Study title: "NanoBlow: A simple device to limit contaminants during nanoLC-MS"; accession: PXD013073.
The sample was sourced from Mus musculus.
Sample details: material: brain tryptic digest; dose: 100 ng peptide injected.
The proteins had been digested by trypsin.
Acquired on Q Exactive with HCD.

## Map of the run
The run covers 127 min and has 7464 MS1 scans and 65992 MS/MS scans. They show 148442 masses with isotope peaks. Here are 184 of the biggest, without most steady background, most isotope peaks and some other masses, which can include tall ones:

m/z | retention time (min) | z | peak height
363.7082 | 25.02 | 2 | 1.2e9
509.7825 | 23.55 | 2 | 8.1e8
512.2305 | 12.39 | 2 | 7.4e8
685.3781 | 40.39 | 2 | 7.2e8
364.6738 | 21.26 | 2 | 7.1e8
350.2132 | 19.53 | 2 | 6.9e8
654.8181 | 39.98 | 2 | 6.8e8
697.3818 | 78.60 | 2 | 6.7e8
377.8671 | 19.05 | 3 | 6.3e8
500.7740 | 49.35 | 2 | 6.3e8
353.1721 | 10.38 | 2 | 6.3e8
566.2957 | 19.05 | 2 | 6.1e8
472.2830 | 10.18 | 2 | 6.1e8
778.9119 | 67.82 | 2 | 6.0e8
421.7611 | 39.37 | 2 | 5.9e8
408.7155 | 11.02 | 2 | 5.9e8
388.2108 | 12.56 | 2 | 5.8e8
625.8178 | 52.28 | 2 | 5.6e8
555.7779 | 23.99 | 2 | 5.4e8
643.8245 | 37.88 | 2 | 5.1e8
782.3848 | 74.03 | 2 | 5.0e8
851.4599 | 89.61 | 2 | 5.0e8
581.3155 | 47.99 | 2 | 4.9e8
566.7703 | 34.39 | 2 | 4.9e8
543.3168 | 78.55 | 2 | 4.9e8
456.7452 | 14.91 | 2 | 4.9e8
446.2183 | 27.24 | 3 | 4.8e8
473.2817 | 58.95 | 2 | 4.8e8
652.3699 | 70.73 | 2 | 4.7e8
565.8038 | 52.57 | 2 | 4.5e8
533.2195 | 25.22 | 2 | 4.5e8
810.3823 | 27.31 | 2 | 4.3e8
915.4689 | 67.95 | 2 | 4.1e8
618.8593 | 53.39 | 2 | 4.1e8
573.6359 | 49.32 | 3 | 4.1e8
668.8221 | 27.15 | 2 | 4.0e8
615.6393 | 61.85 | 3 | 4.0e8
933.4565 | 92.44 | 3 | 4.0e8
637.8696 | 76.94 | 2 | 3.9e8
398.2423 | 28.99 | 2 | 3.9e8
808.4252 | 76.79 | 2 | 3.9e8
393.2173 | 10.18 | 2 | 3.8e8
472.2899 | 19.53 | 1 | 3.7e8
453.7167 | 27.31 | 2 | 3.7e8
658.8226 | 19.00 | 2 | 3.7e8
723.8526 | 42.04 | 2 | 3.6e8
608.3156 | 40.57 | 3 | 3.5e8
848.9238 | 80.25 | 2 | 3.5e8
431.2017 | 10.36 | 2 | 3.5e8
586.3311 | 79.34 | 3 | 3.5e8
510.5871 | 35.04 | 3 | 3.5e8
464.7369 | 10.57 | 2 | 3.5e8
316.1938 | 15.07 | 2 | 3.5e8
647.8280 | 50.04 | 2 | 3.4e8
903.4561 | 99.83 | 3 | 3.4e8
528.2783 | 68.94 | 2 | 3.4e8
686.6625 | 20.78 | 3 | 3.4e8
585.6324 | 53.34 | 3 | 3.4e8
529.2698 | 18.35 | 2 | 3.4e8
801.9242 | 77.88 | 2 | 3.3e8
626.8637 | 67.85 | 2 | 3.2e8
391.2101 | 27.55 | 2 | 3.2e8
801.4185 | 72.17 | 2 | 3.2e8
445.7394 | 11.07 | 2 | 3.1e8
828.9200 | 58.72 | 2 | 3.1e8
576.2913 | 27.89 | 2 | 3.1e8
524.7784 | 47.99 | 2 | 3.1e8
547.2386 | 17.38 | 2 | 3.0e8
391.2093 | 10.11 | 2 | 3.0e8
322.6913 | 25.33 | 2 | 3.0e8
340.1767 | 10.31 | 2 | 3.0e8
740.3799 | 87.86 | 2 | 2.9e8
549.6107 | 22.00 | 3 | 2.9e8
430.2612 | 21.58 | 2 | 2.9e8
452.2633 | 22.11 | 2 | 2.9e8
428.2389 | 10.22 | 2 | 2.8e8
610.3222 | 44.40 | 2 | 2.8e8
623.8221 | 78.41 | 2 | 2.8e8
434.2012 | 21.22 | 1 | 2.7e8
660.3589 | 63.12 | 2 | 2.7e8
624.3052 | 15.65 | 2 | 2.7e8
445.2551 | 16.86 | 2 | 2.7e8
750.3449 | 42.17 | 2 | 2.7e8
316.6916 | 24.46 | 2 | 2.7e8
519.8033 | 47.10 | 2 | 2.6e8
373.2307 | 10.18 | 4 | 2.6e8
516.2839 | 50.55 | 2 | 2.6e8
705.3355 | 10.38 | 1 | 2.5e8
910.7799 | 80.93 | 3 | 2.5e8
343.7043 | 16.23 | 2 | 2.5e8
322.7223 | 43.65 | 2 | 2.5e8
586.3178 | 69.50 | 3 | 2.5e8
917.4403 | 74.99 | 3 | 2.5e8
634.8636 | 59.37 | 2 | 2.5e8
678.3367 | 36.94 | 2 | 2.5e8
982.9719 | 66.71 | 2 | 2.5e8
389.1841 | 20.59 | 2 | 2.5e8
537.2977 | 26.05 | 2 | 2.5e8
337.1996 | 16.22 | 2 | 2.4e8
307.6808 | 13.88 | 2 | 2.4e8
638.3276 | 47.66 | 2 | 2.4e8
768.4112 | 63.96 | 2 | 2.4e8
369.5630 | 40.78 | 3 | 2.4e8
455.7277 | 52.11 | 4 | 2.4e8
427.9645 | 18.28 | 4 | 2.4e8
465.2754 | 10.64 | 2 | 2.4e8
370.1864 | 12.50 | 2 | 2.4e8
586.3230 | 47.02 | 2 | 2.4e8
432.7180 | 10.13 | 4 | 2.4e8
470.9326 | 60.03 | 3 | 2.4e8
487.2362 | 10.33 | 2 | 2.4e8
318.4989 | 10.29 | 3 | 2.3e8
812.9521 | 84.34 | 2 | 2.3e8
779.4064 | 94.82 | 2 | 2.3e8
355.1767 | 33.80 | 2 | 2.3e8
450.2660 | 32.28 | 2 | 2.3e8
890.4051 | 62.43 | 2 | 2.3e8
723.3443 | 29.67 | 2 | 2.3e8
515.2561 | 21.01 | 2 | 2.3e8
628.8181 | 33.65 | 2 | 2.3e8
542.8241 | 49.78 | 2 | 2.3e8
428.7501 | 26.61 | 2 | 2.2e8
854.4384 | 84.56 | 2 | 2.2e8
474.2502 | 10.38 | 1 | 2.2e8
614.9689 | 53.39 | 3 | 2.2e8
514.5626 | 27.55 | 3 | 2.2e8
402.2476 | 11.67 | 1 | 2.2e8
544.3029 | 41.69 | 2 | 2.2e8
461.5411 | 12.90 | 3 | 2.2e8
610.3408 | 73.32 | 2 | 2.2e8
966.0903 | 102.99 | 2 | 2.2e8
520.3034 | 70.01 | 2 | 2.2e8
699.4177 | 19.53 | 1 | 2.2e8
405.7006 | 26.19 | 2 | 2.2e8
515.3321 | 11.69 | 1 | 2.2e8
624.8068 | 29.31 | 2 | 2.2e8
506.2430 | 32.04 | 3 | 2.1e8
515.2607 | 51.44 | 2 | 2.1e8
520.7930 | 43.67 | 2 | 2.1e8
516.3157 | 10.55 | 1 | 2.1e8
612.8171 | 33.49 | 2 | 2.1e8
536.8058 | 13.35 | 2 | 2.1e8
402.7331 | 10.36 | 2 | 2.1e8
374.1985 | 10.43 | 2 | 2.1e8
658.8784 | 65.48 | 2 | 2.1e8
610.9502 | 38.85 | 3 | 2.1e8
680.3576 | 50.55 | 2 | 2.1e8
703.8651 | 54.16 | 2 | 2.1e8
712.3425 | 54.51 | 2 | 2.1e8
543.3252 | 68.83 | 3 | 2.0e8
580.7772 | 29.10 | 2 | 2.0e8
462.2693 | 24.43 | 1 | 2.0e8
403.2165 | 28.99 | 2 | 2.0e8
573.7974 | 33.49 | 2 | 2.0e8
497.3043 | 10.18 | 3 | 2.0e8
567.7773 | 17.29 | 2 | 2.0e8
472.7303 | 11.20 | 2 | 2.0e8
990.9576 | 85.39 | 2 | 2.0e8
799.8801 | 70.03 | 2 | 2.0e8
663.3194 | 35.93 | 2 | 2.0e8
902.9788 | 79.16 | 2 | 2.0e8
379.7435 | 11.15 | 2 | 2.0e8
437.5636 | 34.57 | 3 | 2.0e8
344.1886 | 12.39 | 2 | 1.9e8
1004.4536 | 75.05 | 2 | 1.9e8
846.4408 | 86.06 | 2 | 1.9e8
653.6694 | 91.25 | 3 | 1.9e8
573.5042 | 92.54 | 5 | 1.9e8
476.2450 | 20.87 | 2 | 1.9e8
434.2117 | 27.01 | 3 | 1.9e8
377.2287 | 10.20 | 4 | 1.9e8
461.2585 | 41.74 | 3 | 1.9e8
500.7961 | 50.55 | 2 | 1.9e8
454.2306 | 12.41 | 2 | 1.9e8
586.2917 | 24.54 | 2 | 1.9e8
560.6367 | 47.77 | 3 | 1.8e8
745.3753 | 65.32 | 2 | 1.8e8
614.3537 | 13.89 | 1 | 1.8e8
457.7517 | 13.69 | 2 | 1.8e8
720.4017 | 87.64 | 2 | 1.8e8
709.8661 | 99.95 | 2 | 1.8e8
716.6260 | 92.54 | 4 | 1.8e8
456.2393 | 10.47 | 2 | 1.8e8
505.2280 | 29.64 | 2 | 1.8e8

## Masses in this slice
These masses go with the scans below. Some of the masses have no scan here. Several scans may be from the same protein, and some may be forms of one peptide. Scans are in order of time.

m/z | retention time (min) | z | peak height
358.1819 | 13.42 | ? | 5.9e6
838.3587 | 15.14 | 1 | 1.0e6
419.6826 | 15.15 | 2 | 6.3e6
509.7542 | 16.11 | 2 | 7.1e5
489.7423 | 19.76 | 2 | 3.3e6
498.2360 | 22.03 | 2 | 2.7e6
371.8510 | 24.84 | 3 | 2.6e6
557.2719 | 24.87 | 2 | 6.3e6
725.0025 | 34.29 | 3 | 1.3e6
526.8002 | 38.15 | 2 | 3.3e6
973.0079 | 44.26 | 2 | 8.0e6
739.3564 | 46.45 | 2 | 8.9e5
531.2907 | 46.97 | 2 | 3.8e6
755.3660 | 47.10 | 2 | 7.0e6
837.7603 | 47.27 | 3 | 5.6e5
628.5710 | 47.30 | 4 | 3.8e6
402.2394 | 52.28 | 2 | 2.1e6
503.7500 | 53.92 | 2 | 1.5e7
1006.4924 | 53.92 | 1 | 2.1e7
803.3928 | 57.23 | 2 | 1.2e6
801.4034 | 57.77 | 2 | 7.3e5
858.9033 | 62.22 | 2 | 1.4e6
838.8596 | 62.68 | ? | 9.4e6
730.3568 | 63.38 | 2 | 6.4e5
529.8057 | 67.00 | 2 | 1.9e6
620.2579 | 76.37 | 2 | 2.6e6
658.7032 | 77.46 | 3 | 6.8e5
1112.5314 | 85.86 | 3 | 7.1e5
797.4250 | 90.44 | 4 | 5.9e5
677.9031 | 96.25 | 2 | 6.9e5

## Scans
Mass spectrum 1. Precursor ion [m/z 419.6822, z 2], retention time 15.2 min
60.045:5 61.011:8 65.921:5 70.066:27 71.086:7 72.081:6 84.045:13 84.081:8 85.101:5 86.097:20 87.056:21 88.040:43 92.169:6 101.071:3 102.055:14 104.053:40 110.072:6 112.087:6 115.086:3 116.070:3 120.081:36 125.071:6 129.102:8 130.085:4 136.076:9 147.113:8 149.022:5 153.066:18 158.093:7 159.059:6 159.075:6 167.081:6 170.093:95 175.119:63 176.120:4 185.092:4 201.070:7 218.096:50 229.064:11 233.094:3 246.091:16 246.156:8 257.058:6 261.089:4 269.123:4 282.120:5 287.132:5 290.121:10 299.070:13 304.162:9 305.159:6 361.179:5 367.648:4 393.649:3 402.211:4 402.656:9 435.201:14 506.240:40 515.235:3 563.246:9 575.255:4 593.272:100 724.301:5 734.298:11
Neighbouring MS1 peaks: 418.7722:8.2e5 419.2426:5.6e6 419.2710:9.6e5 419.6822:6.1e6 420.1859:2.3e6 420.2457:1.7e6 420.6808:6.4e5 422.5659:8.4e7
Interpreted peaks: 60.045 [imm(S)], 84.045 [imm(E-H2O)], 87.056 [a(1)], 102.055 [imm(E)], 104.053 [imm(M)], 112.087 [imm(R-NH3)], 158.093 [y(1)-NH3], 159.075 [int SA], 175.119 [y(1)], 176.120 [y(1) iso1], 218.096 [a(2)], 229.064 [b(2)-NH3], 233.094 [int ME-CO], 246.091 [b(2)], 261.089 [int ME], 287.132 [y(2)-NH3], 304.162 [y(2)], 435.201 [y(3)], 506.240 [y(4)], 593.272 [y(5)]
Leading candidate: NMSAMER
Conf.: firm, 99%
Could also be: nothing close
Source protein: Actin-related protein 2/3 complex subunit 1A (Arpc1a, Q9R0Q6)

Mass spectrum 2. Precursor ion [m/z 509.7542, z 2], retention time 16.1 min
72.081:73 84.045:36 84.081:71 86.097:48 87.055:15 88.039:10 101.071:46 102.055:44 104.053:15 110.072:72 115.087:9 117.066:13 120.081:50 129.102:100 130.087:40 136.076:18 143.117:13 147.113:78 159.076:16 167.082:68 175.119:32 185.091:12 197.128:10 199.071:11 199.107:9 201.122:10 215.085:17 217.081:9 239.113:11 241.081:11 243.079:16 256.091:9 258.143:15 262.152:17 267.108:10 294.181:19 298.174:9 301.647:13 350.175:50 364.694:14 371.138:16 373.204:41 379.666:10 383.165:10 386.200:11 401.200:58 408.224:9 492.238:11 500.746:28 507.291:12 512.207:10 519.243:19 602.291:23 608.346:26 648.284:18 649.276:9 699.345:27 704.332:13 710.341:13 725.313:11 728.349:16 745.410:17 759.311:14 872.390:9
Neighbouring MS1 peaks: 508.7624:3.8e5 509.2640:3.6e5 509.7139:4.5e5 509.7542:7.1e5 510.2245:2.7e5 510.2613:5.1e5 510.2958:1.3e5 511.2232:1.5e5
Interpreted peaks: 72.081 [imm(V)], 84.045 [imm(E-H2O)], 84.081 [imm(K-NH3)], 87.055 [imm(N)], 102.055 [imm(E)], 110.072 [imm(H)], 117.066 [a(2)], 120.081 [imm(F)], 129.102 [y(1)-H2O], 130.087 [y(1)-NH3], 147.113 [y(1)], 256.091 [b(3)-H2O], 294.181 [y(2)], 364.694 [y(6)-NH3^2+], 373.204 [y(6)^2+], 408.224 [y(3)], 500.746 [parent-H2O^2+], 507.291 [y(4)], 512.207 [b(5)], 608.346 [y(5)], 725.313 [b(7)], 745.410 [y(6)], 872.390 [b(8)]
Leading candidate: GSEHTVNFK
Conf.: firm, 99%
Could also be: nothing close
Source protein: Carbonic anhydrase-related protein (Ca8, P28651)

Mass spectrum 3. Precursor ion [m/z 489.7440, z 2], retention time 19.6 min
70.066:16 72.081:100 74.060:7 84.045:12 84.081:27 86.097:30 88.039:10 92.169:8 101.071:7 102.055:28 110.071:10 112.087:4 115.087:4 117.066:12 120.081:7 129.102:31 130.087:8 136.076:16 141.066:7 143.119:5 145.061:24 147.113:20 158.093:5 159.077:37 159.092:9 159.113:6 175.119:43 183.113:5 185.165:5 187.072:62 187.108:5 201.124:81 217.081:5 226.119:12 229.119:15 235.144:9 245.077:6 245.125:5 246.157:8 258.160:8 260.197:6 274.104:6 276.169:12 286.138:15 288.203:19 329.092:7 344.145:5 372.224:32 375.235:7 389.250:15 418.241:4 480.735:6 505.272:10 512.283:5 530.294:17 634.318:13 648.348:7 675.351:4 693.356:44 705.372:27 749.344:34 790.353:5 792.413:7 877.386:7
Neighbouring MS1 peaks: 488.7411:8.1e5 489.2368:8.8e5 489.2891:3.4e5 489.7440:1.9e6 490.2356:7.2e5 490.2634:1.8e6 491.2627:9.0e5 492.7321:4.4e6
Interpreted peaks: 72.081 [imm(V)], 74.060 [imm(T)], 84.045 [imm(E-H2O)], 86.097 [imm(L/I)], 102.055 [imm(E)], 112.087 [imm(R-NH3)], 117.066 [a(2)], 145.061 [b(2)], 158.093 [y(1)-NH3], 175.119 [y(1)], 274.104 [b(3)], 276.169 [y(2)], 372.224 [y(3)-NH3], 389.250 [y(3)], 480.735 [parent-H2O^2+], 648.348 [y(5)], 705.372 [y(6)]
Leading candidate: SGEGC(+57.02)VITR
Conf.: firm, 99%
Could also be: nothing close
Source protein: Acid ceramidase (Asah1, Q9WV54)

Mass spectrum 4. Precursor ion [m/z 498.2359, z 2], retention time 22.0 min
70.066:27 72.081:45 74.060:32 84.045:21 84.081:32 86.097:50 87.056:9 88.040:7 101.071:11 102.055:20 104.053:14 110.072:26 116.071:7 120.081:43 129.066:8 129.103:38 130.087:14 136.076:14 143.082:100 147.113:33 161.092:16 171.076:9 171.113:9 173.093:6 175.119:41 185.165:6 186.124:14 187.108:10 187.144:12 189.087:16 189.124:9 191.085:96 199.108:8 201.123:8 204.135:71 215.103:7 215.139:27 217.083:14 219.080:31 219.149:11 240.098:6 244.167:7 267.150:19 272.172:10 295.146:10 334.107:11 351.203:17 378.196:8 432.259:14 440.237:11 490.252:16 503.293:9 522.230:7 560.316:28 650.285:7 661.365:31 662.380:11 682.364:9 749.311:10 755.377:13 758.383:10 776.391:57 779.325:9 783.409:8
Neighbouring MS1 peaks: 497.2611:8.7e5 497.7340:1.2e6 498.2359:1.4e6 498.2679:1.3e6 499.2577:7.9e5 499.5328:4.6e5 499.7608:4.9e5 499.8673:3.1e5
Interpreted peaks: 70.066 [imm(P)], 72.081 [imm(V)], 84.045 [imm(E-H2O)], 84.081 [imm(K-NH3)], 102.055 [imm(E)], 120.081 [imm(F)], 129.103 [y(1)-H2O], 130.087 [y(1)-NH3], 147.113 [y(1)], 219.149 [a(2)], 244.167 [y(2)], 749.311 [y(6)]
Leading candidate: VFEEC(+57.02)SPK
Conf.: fair, 65%
Could also be: nothing close
Source protein: Protein FAM117B (Fam117b, Q3U3E2), if the peptide is right

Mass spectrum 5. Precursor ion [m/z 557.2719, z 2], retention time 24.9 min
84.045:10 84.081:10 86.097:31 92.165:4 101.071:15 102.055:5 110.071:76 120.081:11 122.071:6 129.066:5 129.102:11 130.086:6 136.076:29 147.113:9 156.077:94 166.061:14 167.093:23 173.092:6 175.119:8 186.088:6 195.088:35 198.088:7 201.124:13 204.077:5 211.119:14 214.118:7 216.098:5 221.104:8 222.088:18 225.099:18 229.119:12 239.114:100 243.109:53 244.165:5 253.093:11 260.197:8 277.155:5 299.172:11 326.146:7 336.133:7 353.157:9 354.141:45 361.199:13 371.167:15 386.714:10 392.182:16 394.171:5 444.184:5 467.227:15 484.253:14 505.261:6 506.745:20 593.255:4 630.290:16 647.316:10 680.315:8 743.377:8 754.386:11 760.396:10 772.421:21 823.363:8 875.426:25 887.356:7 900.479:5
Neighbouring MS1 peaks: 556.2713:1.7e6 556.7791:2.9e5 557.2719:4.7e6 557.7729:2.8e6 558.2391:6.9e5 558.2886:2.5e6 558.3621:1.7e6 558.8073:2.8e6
Interpreted peaks: 84.045 [imm(Q-NH3)], 86.097 [imm(L/I)], 101.071 [imm(Q)], 110.071 [imm(H)], 136.076 [imm(Y)], 156.077 [y(1)], 198.088 [int QS-H2O], 201.124 [int DL-CO], 211.119 [a(2)], 216.098 [int QS], 221.104 [b(2)-H2O], 225.099 [y(2)-H2O], 229.119 [int DL], 239.114 [b(2)], 243.109 [y(2)], 253.093 [int HD], 277.155 [int LY], 326.146 [a(3)], 336.133 [b(3)-H2O], 353.157 [y(3)-H2O], 354.141 [b(3)], 371.167 [y(3)], 392.182 [int DLY], 467.227 [b(4)], 484.253 [y(4)], 506.745 [y(8)^2+], 630.290 [b(5)], 647.316 [y(5)], 743.377 [b(6)], 760.396 [y(6)], 875.426 [y(7)]
Leading candidate: THDLYIQSH
Conf.: firm, 99%
Could also be: nothing close
Source protein: Guanine deaminase (Gda, Q9R111)

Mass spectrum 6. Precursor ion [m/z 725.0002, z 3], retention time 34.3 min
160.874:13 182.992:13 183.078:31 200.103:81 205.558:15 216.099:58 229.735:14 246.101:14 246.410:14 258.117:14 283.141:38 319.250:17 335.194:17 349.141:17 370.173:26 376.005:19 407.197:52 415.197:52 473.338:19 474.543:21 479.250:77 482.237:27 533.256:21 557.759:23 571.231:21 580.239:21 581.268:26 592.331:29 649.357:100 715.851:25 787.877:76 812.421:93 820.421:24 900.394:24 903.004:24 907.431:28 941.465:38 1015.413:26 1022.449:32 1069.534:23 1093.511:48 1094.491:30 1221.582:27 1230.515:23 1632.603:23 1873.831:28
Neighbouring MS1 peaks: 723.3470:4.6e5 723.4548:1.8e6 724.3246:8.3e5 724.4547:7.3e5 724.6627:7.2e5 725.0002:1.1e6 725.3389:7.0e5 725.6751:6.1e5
Interpreted peaks: 183.078 [b(2)-NH3], 200.103 [b(2)], 283.141 [int PGQ], 370.173 [int SPGQ], 415.197 [b(4)], 482.237 [int PGQAQ], 533.256 [y(4)], 581.268 [b(6)-H2O], 787.877 [y(15)^2+], 820.421 [y(7)], 907.431 [y(8)], 1022.449 [y(9)], 1093.511 [y(10)], 1221.582 [y(11)]
Leading candidate: AQNTPSPGQAQADSSSLEQEK
Conf.: good, 90%
Could also be: nothing close
Source protein: Myotubularin-related protein 5 (Sbf1, Q6ZPE2)

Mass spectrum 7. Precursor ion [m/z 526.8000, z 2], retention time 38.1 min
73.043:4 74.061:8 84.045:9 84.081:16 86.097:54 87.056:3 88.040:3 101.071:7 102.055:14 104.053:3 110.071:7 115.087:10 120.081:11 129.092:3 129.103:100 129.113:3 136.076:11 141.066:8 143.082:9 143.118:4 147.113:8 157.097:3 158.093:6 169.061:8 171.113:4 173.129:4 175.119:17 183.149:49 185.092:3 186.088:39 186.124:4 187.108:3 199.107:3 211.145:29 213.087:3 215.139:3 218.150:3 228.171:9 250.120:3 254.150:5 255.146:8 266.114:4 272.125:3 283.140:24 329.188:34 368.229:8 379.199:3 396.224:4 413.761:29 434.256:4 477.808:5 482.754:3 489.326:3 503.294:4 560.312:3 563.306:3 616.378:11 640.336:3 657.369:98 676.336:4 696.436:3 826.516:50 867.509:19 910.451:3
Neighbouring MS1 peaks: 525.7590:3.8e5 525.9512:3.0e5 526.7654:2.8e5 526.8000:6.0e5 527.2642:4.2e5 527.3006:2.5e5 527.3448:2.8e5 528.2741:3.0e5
Interpreted peaks: 84.045 [imm(Q-NH3)], 86.097 [imm(L/I)], 87.056 [imm(N)], 101.071 [imm(Q)], 129.113 [imm(R)], 158.093 [a(2)], 169.061 [b(2)-NH3], 175.119 [y(1)], 183.149 [int PL-CO], 186.088 [b(2)], 211.145 [int PL], 255.146 [a(3)], 266.114 [b(3)-NH3], 283.140 [b(3)], 329.188 [y(6)^2+], 368.229 [a(4)], 379.199 [b(4)-NH3], 396.224 [b(4)], 434.256 [y(8)^2+], 503.294 [y(4)], 560.312 [y(5)], 640.336 [y(6)-NH3], 657.369 [y(6)], 867.509 [y(8)]
Leading candidate: ANPLPGSLQR
Conf.: firm, 99%
Could also be: nothing close
Source protein: CLIP-associating protein 2 (Clasp2, Q8BRT1)

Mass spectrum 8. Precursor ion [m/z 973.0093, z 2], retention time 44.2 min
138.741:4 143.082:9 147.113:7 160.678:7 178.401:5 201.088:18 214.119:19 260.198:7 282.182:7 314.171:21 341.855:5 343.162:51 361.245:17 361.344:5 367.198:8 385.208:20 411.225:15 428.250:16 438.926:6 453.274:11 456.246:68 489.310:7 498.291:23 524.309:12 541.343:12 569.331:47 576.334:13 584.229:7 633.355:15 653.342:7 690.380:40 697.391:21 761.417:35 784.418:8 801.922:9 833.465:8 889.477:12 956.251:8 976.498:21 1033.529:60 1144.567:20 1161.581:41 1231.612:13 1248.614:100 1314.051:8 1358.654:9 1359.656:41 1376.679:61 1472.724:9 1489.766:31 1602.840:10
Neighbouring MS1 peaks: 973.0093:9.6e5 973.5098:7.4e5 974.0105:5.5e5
Interpreted peaks: 143.082 [b(2)], 147.113 [y(1)], 201.088 [int AE], 214.119 [b(3)], 260.198 [y(2)], 314.171 [int AEL], 343.162 [b(4)], 361.245 [y(3)], 385.208 [int AAEL], 428.250 [a(5)], 456.246 [b(5)], 489.310 [y(4)], 569.331 [b(6)], 576.334 [y(5)], 633.355 [y(6)], 690.380 [y(7)], 697.391 [b(7)], 761.417 [y(8)], 784.418 [b(8)], 801.922 [y(16)^2+], 889.477 [y(9)], 976.498 [y(10)], 1033.529 [y(11)], 1144.567 [y(12)-NH3], 1161.581 [y(12)], 1248.614 [y(13)], 1358.654 [y(14)-H2O], 1359.656 [y(14)-NH3], 1376.679 [y(14)], 1472.724 [y(15)-NH3], 1489.766 [y(15)], 1602.840 [y(16)]
Leading candidate: AAAELLQSQGSQAGGSQTLK
Conf.: firm, 99%
Could also be: nothing close
Source protein: Septin-6 (Septin6, Q9R1T4)

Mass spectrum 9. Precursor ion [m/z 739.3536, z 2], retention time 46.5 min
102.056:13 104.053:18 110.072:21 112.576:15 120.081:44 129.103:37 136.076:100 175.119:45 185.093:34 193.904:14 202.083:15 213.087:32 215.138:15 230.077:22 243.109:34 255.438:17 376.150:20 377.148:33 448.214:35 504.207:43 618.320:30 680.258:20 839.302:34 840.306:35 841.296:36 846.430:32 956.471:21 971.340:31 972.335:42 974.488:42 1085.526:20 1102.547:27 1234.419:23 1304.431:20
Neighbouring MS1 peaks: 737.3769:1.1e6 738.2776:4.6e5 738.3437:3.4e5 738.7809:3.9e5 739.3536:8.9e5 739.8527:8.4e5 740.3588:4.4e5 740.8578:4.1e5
Interpreted peaks: 102.056 [imm(E)], 136.076 [imm(Y)], 175.119 [y(1)], 185.093 [a(2)], 213.087 [b(2)], 376.150 [b(3)], 448.214 [y(4)], 504.207 [b(4)], 618.320 [y(6)], 846.430 [y(8)], 956.471 [y(9)-H2O], 974.488 [y(9)], 1085.526 [y(10)-NH3], 1102.547 [y(10)]
Leading candidate: DPYQQDLGIGESR
Conf.: firm, 99%
Could also be: nothing close
Source protein: Bone morphogenetic protein receptor type-2 (Bmpr2, O35607)

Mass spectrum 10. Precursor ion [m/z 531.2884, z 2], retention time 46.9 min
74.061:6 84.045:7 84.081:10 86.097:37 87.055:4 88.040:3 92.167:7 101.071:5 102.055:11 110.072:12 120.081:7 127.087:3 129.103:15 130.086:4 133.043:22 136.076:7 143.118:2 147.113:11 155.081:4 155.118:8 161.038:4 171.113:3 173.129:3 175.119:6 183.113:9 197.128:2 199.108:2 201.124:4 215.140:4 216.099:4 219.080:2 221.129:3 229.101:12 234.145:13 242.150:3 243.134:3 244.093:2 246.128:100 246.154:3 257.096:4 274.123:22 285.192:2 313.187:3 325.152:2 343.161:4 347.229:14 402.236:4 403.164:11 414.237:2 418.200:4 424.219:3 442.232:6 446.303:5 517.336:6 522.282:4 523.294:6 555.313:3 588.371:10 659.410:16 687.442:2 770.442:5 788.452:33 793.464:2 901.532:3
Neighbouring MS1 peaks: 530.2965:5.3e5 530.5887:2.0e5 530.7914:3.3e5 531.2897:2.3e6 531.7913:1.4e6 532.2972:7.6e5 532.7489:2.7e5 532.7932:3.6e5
Interpreted peaks: 84.045 [imm(E-H2O)], 84.081 [imm(K-NH3)], 86.097 [imm(L/I)], 102.055 [imm(E)], 129.103 [y(1)-H2O], 130.086 [y(1)-NH3], 147.113 [y(1)], 219.080 [b(2)], 403.164 [b(4)], 522.282 [parent-H2O^2+], 588.371 [y(5)], 659.410 [y(6)]
Leading candidate: SMPSAEAIKK
Conf.: tentative, 50%
Could also be: nothing close
Source protein: MAP7 domain-containing protein 3 (Map7d3, A2AEY4), if the peptide is right

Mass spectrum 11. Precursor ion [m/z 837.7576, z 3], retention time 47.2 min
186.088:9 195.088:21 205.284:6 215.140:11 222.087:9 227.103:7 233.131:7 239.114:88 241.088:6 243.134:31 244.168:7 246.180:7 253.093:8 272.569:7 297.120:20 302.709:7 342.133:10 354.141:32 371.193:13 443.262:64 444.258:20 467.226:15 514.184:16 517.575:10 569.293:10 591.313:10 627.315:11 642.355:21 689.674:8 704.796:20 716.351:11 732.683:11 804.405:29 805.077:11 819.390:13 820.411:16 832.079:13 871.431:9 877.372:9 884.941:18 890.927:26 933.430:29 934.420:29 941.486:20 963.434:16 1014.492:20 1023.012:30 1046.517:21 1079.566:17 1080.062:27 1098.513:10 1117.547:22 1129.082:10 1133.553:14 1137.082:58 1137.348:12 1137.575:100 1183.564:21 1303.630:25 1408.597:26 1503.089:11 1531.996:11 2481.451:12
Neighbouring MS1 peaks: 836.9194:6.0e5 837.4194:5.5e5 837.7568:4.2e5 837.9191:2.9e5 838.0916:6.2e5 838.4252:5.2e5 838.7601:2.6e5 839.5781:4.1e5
Against scan 5, this peptide measures about 1397.72 Da heavier. Recurring here: that scan's b(2), b(3) and b(4).
Interpreted peaks: 239.114 [b(2)], 246.180 [y(2)], 354.141 [b(3)], 467.226 [b(4)], 832.079 [parent-NH3^3+], 871.431 [b(7)], 884.941 [y(15)^2+], 941.486 [y(16)^2+], 1014.492 [y(17)-NH3^2+], 1023.012 [y(17)^2+], 1079.566 [y(18)^2+], 1080.062 [y(18)^2+ iso1], 1133.553 [b(19)^2+], 1137.082 [y(19)^2+], 1137.575 [y(19)^2+ iso1], 1303.630 [y(11)]
Leading candidate: THDLYIQSHISENREEIEAVK
Conf.: good, 90%
Could also be: nothing close
Source protein: Guanine deaminase (Gda, Q9R111)
Apparently also in the isolation window: LEQGQAIDDLM(+15.99)PAQK [z=2] - 243.134 [b(2)], 371.193 [b(3)], 443.262 [y(4)], 933.430 [y(8)], 1046.517 [y(9)]

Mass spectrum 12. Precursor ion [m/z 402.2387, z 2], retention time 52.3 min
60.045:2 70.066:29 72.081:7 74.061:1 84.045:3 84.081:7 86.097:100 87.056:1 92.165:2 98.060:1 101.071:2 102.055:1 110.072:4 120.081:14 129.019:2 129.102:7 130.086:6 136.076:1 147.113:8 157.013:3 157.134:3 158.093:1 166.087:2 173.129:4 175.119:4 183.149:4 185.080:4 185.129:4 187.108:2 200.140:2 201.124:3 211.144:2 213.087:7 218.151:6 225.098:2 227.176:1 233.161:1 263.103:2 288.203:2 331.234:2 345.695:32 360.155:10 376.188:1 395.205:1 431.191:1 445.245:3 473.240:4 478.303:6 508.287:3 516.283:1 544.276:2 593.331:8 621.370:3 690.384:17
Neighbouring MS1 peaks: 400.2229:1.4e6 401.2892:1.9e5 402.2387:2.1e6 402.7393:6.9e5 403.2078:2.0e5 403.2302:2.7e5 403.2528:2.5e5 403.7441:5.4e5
Interpreted peaks: 70.066 [imm(P)], 84.081 [imm(K-NH3)], 86.097 [imm(L/I)], 120.081 [imm(F)], 129.102 [y(1)-H2O], 130.086 [y(1)-NH3], 147.113 [y(1)], 157.134 [int IA-CO], 183.149 [a(2)], 185.129 [int IA], 200.140 [y(2)-H2O], 201.124 [y(2)-NH3], 211.144 [b(2)], 213.087 [int PD], 218.151 [y(2)], 263.103 [int DF], 331.234 [y(3)], 345.695 [y(6)^2+], 360.155 [int PDF], 376.188 [int DFI], 445.245 [a(4)], 473.240 [b(4)], 478.303 [y(4)], 544.276 [int PDFIA], 593.331 [y(5)], 690.384 [y(6)]
Leading candidate: LPDFIAK
Conf.: firm, 99%
Could also be: nothing close
Source protein: Sortilin (Sort1, Q6PHU5)

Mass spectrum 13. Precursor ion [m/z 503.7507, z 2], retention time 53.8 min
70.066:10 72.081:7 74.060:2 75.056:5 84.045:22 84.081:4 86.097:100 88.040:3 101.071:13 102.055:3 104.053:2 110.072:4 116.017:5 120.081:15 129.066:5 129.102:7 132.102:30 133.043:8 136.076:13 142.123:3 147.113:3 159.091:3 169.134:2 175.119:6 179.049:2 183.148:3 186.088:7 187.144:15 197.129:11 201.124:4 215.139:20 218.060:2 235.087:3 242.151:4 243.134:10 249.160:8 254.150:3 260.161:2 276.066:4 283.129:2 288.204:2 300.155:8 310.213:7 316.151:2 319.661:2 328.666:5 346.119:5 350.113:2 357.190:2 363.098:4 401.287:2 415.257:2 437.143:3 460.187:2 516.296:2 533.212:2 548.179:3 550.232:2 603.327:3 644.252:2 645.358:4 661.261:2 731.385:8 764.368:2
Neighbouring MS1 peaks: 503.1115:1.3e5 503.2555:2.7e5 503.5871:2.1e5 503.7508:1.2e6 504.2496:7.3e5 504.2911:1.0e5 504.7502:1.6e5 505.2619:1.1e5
Interpreted peaks: 74.060 [imm(T)], 84.045 [imm(Q-NH3)], 86.097 [imm(L/I)], 88.040 [imm(D)], 101.071 [imm(Q)], 132.102 [y(1)], 133.043 [imm(C(cam))], 186.088 [int GQ], 187.144 [a(2)], 197.129 [b(2)-H2O], 201.124 [int IS], 215.139 [b(2)], 218.060 [int C(+57.02)G], 242.151 [y(2)-H2O], 243.134 [y(2)-NH3], 260.161 [y(2)], 276.066 [int DC(+57.02)], 300.155 [y(3)-NH3], 310.213 [b(3)-H2O], 316.151 [int ISD], 346.119 [int C(+57.02)GQ], 363.098 [int SDC(+57.02)], 415.257 [b(4)], 460.187 [y(4)-NH3], 661.261 [y(6)-H2O]
Leading candidate: ITISDC(+57.02)GQL
Conf.: firm, 99%
Could also be: nothing close
Source protein: Peptidyl-prolyl cis-trans isomerase A (Ppia, P17742)

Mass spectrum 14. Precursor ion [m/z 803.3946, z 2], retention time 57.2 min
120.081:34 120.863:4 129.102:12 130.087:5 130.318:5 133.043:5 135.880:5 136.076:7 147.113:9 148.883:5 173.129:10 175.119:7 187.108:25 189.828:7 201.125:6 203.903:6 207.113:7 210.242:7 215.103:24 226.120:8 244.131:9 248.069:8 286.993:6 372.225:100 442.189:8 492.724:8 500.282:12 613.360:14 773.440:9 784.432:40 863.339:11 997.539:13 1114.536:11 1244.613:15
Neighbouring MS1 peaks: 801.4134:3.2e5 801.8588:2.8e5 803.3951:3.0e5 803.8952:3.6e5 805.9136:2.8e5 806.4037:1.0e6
Interpreted peaks: 120.081 [imm(F)], 129.102 [y(1)-H2O], 130.087 [y(1)-NH3], 133.043 [imm(C(cam))], 147.113 [y(1)], 187.108 [a(2)], 201.125 [y(2)-NH3], 215.103 [b(2)], 226.120 [int QP], 248.069 [int SC(+57.02)], 372.225 [y(4)], 500.282 [y(5)], 784.432 [y(8)], 997.539 [y(10)], 1244.613 [y(12)]
Leading candidate: DVFSC(+57.02)NVGNLQPGAK
Conf.: firm, 99%
Could also be: nothing close
Source protein: von Willebrand factor A domain-containing protein 5A (Vwa5a, Q99KC8)

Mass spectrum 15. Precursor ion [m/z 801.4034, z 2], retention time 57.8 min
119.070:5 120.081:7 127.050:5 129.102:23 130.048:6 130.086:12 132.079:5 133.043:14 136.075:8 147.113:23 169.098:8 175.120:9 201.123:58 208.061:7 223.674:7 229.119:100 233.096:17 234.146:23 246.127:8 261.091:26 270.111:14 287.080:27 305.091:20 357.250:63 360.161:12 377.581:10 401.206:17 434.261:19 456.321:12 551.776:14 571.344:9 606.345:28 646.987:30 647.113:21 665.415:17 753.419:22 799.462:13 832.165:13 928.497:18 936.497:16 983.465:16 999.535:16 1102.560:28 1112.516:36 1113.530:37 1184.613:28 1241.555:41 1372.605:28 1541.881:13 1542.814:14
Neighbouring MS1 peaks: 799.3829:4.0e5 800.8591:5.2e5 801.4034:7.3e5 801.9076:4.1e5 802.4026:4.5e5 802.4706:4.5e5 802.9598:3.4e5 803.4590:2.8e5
Interpreted peaks: 127.050 [b(2)-H2O], 129.102 [y(1)-H2O], 130.086 [y(1)-NH3], 133.043 [imm(C(cam))], 147.113 [y(1)], 287.080 [b(3)-H2O], 305.091 [b(3)], 357.250 [y(3)], 456.321 [y(4)], 571.344 [y(5)], 799.462 [y(7)], 928.497 [y(8)], 999.535 [y(9)], 1184.613 [y(11)]
Leading candidate: GSC(+57.02)IANAEEVDVPIK
Conf.: firm, 99%
Could also be: nothing close
Source protein: Ephrin type-B receptor 2 (Ephb2, P54763)

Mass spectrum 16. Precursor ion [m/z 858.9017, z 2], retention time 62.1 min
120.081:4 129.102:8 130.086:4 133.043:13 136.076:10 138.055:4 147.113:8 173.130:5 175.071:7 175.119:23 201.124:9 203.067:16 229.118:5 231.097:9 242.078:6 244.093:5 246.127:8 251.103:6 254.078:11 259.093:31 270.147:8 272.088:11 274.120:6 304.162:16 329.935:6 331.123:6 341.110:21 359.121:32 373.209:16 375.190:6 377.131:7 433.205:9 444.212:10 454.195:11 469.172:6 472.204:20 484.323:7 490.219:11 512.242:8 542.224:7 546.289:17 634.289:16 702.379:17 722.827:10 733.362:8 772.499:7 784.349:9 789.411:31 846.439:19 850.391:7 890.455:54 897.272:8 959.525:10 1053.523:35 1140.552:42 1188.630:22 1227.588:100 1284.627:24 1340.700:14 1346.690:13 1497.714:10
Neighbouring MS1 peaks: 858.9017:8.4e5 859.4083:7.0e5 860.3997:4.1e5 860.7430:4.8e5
Interpreted peaks: 136.076 [imm(Y)], 173.130 [int SL-CO], 175.071 [a(2)], 175.119 [y(1)], 201.124 [int SL], 203.067 [b(2)], 231.097 [int EE-CO], 251.103 [int SY], 259.093 [int EE], 272.088 [b(3)-H2O], 304.162 [y(2)], 359.121 [b(4)-H2O], 375.190 [int SSSL], 377.131 [b(4)], 433.205 [y(3)], 472.204 [b(5)-H2O], 490.219 [b(5)], 546.289 [y(4)], 702.379 [y(6)], 789.411 [y(7)], 850.391 [parent-NH3^2+], 890.455 [y(8)], 1053.523 [y(9)], 1140.552 [y(10)], 1227.588 [y(11)], 1497.714 [y(14)-NH3]
Leading candidate: DSSSLSSYTSGVLEER
Conf.: firm, 99%
Could also be: nothing close
Source protein: Cdc42 effector protein 4 (Cdc42ep4, Q9JM96)

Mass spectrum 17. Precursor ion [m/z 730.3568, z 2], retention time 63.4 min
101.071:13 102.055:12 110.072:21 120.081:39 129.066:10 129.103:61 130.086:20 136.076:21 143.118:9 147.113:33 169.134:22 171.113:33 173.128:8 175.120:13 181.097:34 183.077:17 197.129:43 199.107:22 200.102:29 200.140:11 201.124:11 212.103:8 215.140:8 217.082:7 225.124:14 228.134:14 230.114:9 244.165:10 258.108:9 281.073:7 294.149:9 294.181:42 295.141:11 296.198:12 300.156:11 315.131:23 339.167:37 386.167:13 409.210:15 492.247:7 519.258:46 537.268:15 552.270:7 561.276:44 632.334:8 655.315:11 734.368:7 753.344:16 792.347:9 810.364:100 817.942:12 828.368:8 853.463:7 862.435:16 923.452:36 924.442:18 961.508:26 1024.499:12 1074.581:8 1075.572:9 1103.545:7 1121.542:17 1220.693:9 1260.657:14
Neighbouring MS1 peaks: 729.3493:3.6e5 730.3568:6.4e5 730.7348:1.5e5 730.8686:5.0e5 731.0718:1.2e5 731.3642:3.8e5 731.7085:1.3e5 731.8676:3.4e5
Interpreted peaks: 101.071 [imm(Q)], 102.055 [imm(E)], 120.081 [imm(F)], 129.103 [y(1)-H2O], 130.086 [y(1)-NH3], 143.118 [int LG-CO], 147.113 [y(1)], 171.113 [int LG], 181.097 [int PT-H2O], 197.129 [a(2)], 199.107 [int PT], 200.140 [int IN-CO], 212.103 [int NP], 215.140 [int TL], 225.124 [b(2)], 228.134 [int IN], 230.114 [int QE-CO], 258.108 [int QE], 294.181 [y(2)], 339.167 [b(3)], 409.210 [y(3)], 519.258 [b(5)-H2O], 537.268 [b(5)], 552.270 [y(10)-H2O^2+], 561.276 [y(10)^2+], 753.344 [y(6)], 792.347 [y(7)-H2O], 810.364 [y(7)], 923.452 [y(8)], 1024.499 [y(9)], 1103.545 [y(10)-H2O], 1121.542 [y(10)]
Leading candidate: (-17.03)-QINPTLGSQEDFK
Conf.: firm, 99%
Could also be: nothing close
Source protein: Amino acid transporter heavy chain SLC3A2 (Slc3a2, P10852)

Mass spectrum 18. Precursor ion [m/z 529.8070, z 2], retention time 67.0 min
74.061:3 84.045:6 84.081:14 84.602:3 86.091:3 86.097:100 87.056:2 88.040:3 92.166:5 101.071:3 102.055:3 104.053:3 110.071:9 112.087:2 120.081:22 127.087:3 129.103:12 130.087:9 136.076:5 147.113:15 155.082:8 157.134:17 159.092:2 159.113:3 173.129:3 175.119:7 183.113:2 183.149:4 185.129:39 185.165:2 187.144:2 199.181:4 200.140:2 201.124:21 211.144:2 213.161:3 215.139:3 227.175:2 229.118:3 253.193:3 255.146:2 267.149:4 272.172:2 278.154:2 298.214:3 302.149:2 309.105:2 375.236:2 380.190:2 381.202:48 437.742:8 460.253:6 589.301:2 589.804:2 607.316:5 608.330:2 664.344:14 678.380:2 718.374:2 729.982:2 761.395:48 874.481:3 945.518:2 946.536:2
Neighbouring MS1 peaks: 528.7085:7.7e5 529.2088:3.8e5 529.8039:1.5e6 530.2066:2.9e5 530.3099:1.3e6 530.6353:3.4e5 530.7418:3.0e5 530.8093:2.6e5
Interpreted peaks: 74.061 [imm(T)], 86.097 [imm(L/I)], 112.087 [imm(R-NH3)], 120.081 [imm(F)], 127.087 [int PG-CO], 155.082 [int PG], 157.134 [a(2)], 175.119 [y(1)], 183.149 [int LP-CO], 185.129 [b(2)], 211.144 [int LP], 255.146 [y(2)-NH3], 272.172 [y(2)], 298.214 [b(3)], 302.149 [int PGF], 381.202 [y(7)^2+], 437.742 [y(8)^2+], 460.253 [y(4)], 607.316 [y(5)], 664.344 [y(6)], 761.395 [y(7)], 874.481 [y(8)], 945.518 [y(9)]
Leading candidate: LALPGFSTPR
Conf.: firm, 99%
Could also be: nothing close
Source protein: Arf-GAP with SH3 domain, ANK repeat and PH domain-containing protein 1 (Asap1, Q9QWY8)

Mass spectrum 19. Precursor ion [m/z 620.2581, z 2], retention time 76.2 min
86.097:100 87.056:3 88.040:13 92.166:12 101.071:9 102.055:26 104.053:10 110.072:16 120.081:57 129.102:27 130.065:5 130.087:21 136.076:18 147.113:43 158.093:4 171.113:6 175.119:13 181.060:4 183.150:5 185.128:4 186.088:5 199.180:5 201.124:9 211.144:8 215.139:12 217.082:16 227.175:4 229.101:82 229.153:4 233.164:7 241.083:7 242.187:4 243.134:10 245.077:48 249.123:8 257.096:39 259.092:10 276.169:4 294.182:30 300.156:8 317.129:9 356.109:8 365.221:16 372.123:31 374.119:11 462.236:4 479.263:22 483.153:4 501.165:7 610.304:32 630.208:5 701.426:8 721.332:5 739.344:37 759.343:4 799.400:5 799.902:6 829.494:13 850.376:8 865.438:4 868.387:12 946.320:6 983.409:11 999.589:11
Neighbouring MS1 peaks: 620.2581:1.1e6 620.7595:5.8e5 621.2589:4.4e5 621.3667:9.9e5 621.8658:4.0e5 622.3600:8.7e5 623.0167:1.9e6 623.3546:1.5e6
Interpreted peaks: 86.097 [imm(L/I)], 87.056 [imm(N)], 88.040 [imm(D)], 102.055 [imm(E)], 104.053 [imm(M)], 120.081 [imm(F)], 129.102 [y(1)-H2O], 130.087 [y(1)-NH3], 147.113 [y(1)], 158.093 [int NA-CO], 186.088 [int NA], 217.082 [int DE-CO], 229.101 [a(2)], 241.083 [int EE-H2O], 245.077 [int DE], 257.096 [b(2)], 259.092 [int EE], 276.169 [y(2)-H2O], 294.182 [y(2)], 317.129 [int MNA], 356.109 [int DEE-H2O], 365.221 [y(3)], 372.123 [b(3)], 374.119 [int DEE], 462.236 [y(4)-NH3], 479.263 [y(4)], 483.153 [b(4)-H2O], 501.165 [b(4)], 610.304 [y(5)], 630.208 [b(5)], 721.332 [y(6)-H2O], 739.344 [y(6)], 850.376 [y(7)-H2O], 868.387 [y(7)], 946.320 [b(8)], 983.409 [y(8)]
Leading candidate: C(+39.99)LDEEMNAFK
Conf.: fair, 75%
Could also be: nothing close
Source protein: Septin-6 (Septin6, Q9R1T4), if the peptide is right

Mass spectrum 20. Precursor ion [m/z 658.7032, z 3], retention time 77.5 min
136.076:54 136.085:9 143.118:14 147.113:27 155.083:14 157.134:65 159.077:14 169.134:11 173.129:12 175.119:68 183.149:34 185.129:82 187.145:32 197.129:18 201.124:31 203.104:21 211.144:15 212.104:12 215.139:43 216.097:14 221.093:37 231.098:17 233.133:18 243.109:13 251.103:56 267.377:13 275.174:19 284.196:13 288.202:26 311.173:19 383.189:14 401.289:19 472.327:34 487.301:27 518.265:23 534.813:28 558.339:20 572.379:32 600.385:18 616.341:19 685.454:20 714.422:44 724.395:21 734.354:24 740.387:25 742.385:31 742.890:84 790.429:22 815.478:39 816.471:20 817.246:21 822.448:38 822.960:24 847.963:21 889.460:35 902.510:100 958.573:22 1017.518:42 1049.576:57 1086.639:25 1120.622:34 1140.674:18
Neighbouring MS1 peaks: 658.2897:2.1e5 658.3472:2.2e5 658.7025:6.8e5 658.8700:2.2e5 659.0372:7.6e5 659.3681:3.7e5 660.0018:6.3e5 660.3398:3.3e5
Interpreted peaks: 157.134 [a(2)], 175.119 [y(1)], 185.129 [b(2)], 284.196 [b(3)], 288.202 [y(2)], 401.289 [y(3)], 472.327 [y(4)], 600.385 [y(5)], 714.422 [y(6)], 815.478 [y(7)], 902.510 [y(8)], 1049.576 [y(9)], 1120.622 [y(10)]
Leading candidate: ALVTLGNNAAFSTNQAIIR
Conf.: firm, 99%
Could also be: nothing close
Source protein: Armadillo repeat-containing protein 10 (Armc10, Q9D0L7)

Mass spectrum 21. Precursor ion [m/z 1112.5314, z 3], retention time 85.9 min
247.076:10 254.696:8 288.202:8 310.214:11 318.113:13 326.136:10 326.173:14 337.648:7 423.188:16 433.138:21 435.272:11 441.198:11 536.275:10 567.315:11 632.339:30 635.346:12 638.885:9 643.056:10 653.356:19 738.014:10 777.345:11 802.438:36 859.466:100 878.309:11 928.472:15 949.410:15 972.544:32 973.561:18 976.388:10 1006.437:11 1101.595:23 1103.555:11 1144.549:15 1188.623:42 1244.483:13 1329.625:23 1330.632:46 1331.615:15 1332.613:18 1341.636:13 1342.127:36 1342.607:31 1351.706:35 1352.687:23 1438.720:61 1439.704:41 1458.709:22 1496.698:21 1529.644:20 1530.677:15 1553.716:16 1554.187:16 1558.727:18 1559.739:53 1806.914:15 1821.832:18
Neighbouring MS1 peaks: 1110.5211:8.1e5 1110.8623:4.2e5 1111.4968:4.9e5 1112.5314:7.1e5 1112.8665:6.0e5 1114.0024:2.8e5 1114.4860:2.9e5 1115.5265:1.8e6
Interpreted peaks: 288.202 [y(2)], 310.214 [int PLV], 326.136 [b(3)-H2O], 326.173 [int DPL], 423.188 [b(4)-H2O], 441.198 [b(4)], 536.275 [b(5)-H2O], 632.339 [y(5)], 635.346 [b(6)-H2O], 653.356 [b(6)], 802.438 [y(7)], 859.466 [y(8)], 972.544 [y(9)], 1101.595 [y(10)], 1188.623 [y(11)], 1332.613 [y(24)-H2O^2+], 1351.706 [y(12)], 1438.720 [y(13)], 1529.644 [b(13)], 1553.716 [y(28)^2+]
Leading candidate: EVDPLVYNMSHEDPGNVSYSEIGGLSEQIR via the M+1 peak
Conf.: tentative, 45%
Could also be: EVDPLVYNMSHEDPGN(+0.98)VSYSEIGGLSEQIR, speculative, 30%; EVDPLVYN(+0.98)MSHEDPGNVSYSEIGGLSEQIR, speculative, 10%
Source protein: 26S proteasome regulatory subunit 10B (Psmc6, P62334)

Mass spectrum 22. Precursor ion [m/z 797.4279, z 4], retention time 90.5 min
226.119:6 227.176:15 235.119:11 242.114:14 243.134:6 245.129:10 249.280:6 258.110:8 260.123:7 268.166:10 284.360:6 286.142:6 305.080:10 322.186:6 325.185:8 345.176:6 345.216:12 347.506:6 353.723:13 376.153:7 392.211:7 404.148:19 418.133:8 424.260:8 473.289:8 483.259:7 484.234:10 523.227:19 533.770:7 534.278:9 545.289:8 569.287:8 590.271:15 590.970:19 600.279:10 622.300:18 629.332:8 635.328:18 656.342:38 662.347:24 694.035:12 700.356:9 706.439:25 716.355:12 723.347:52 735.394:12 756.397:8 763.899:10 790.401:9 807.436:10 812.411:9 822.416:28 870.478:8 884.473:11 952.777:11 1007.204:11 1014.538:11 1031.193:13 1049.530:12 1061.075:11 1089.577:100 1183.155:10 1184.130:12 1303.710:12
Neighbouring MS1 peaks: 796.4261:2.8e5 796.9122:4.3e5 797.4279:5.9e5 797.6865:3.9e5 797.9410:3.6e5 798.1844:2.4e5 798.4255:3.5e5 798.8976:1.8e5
Interpreted peaks: 245.129 [b(2)], 268.166 [int PAV], 484.234 [b(9)^2+], 523.227 [y(4)], 533.770 [b(10)^2+], 545.289 [y(10)^2+], 569.287 [b(11)^2+], 590.970 [b(17)^3+], 622.300 [y(5)], 662.347 [b(19)^3+], 723.347 [y(6)], 822.416 [y(7)], 1061.075 [y(20)^2+], 1089.577 [y(10)], 1183.155 [b(23)^2+], 1303.710 [y(12)]
Leading candidate: FPSNSPVTHVAANTLPHLTIPAVVTVTC(+57.02)SR
Conf.: good, 90%
Could also be: nothing close
Source protein: Neurobeachin (Nbea, Q9EPN1)

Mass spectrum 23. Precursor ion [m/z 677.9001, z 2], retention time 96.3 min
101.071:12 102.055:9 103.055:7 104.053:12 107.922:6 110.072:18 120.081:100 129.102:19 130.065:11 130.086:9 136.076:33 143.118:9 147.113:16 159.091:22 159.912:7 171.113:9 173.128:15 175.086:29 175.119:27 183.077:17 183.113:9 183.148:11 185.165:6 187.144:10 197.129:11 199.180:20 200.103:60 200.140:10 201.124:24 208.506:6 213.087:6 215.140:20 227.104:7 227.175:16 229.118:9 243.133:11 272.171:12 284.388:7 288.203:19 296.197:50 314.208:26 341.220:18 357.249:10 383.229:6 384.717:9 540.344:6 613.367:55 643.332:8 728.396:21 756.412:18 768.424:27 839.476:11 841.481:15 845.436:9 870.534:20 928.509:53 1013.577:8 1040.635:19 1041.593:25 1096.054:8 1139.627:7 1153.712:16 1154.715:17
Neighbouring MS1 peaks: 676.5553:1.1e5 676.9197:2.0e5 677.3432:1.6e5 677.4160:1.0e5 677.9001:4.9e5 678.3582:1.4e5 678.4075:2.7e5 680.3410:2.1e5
Interpreted peaks: 102.055 [imm(E)], 173.128 [a(2)], 175.119 [y(1)], 183.113 [b(2)-H2O], 201.124 [b(2)], 288.203 [y(2)], 296.197 [b(3)-H2O], 314.208 [b(3)], 613.367 [y(5)], 728.396 [y(6)], 841.481 [y(7)], 928.509 [y(8)], 1041.593 [y(9)]
Leading candidate: LSLLSLDPVELR
Conf.: firm, 99%
Could also be: nothing close
Source protein: Metal transporter CNNM1 (Cnnm1, Q0GA42)

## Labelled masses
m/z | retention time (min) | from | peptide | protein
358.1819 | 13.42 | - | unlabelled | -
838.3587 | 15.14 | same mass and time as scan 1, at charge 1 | NMSAMER | Arpc1a
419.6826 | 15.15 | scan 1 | NMSAMER | Arpc1a
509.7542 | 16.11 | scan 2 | GSEHTVNFK | Ca8
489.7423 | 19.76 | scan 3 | SGEGC(+57.02)VITR | Asah1
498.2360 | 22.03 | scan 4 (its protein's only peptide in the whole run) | VFEEC(+57.02)SPK (uncertain) | Fam117b, if the peptide is right (rests on one peptide)
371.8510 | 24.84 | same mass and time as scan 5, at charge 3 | THDLYIQSH | Gda
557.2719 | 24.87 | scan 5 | THDLYIQSH | Gda
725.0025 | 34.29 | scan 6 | AQNTPSPGQAQADSSSLEQEK | Sbf1
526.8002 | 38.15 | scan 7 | ANPLPGSLQR | Clasp2
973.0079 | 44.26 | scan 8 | AAAELLQSQGSQAGGSQTLK | Septin6
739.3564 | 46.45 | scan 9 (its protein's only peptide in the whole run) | DPYQQDLGIGESR | Bmpr2 (rests on one peptide)
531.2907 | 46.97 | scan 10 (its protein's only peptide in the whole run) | SMPSAEAIKK (uncertain) | Map7d3, if the peptide is right (rests on one peptide)
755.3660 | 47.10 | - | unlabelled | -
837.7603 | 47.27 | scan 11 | THDLYIQSHISENREEIEAVK | Gda
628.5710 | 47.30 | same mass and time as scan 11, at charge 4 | THDLYIQSHISENREEIEAVK | Gda
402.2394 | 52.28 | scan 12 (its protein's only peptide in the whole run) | LPDFIAK | Sort1 (rests on one peptide)
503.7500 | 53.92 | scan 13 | ITISDC(+57.02)GQL | Ppia
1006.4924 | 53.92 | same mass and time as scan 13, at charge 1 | ITISDC(+57.02)GQL | Ppia
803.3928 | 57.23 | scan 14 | DVFSC(+57.02)NVGNLQPGAK | Vwa5a
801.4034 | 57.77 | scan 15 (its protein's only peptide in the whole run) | GSC(+57.02)IANAEEVDVPIK | Ephb2 (rests on one peptide)
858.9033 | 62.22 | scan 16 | DSSSLSSYTSGVLEER | Cdc42ep4
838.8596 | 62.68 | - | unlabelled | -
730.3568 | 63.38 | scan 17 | (-17.03)-QINPTLGSQEDFK | Slc3a2
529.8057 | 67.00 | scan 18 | LALPGFSTPR | Asap1
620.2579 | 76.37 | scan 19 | C(+39.99)LDEEMNAFK (uncertain) | Septin6, if the peptide is right
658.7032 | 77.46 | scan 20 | ALVTLGNNAAFSTNQAIIR | Armc10
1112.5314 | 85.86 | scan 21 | EVDPLVYNMSHEDPGNVSYSEIGGLSEQIR via the M+1 peak (modification uncertain) | Psmc6
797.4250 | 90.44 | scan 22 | FPSNSPVTHVAANTLPHLTIPAVVTVTC(+57.02)SR | Nbea
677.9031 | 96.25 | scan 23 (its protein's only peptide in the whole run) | LSLLSLDPVELR | Cnnm1 (rests on one peptide)

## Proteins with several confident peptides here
- Scans 5 and 11: 2 peptides of Guanine deaminase (Gda, Q9R111). These scans cover residues 232-252 of its 454 residues.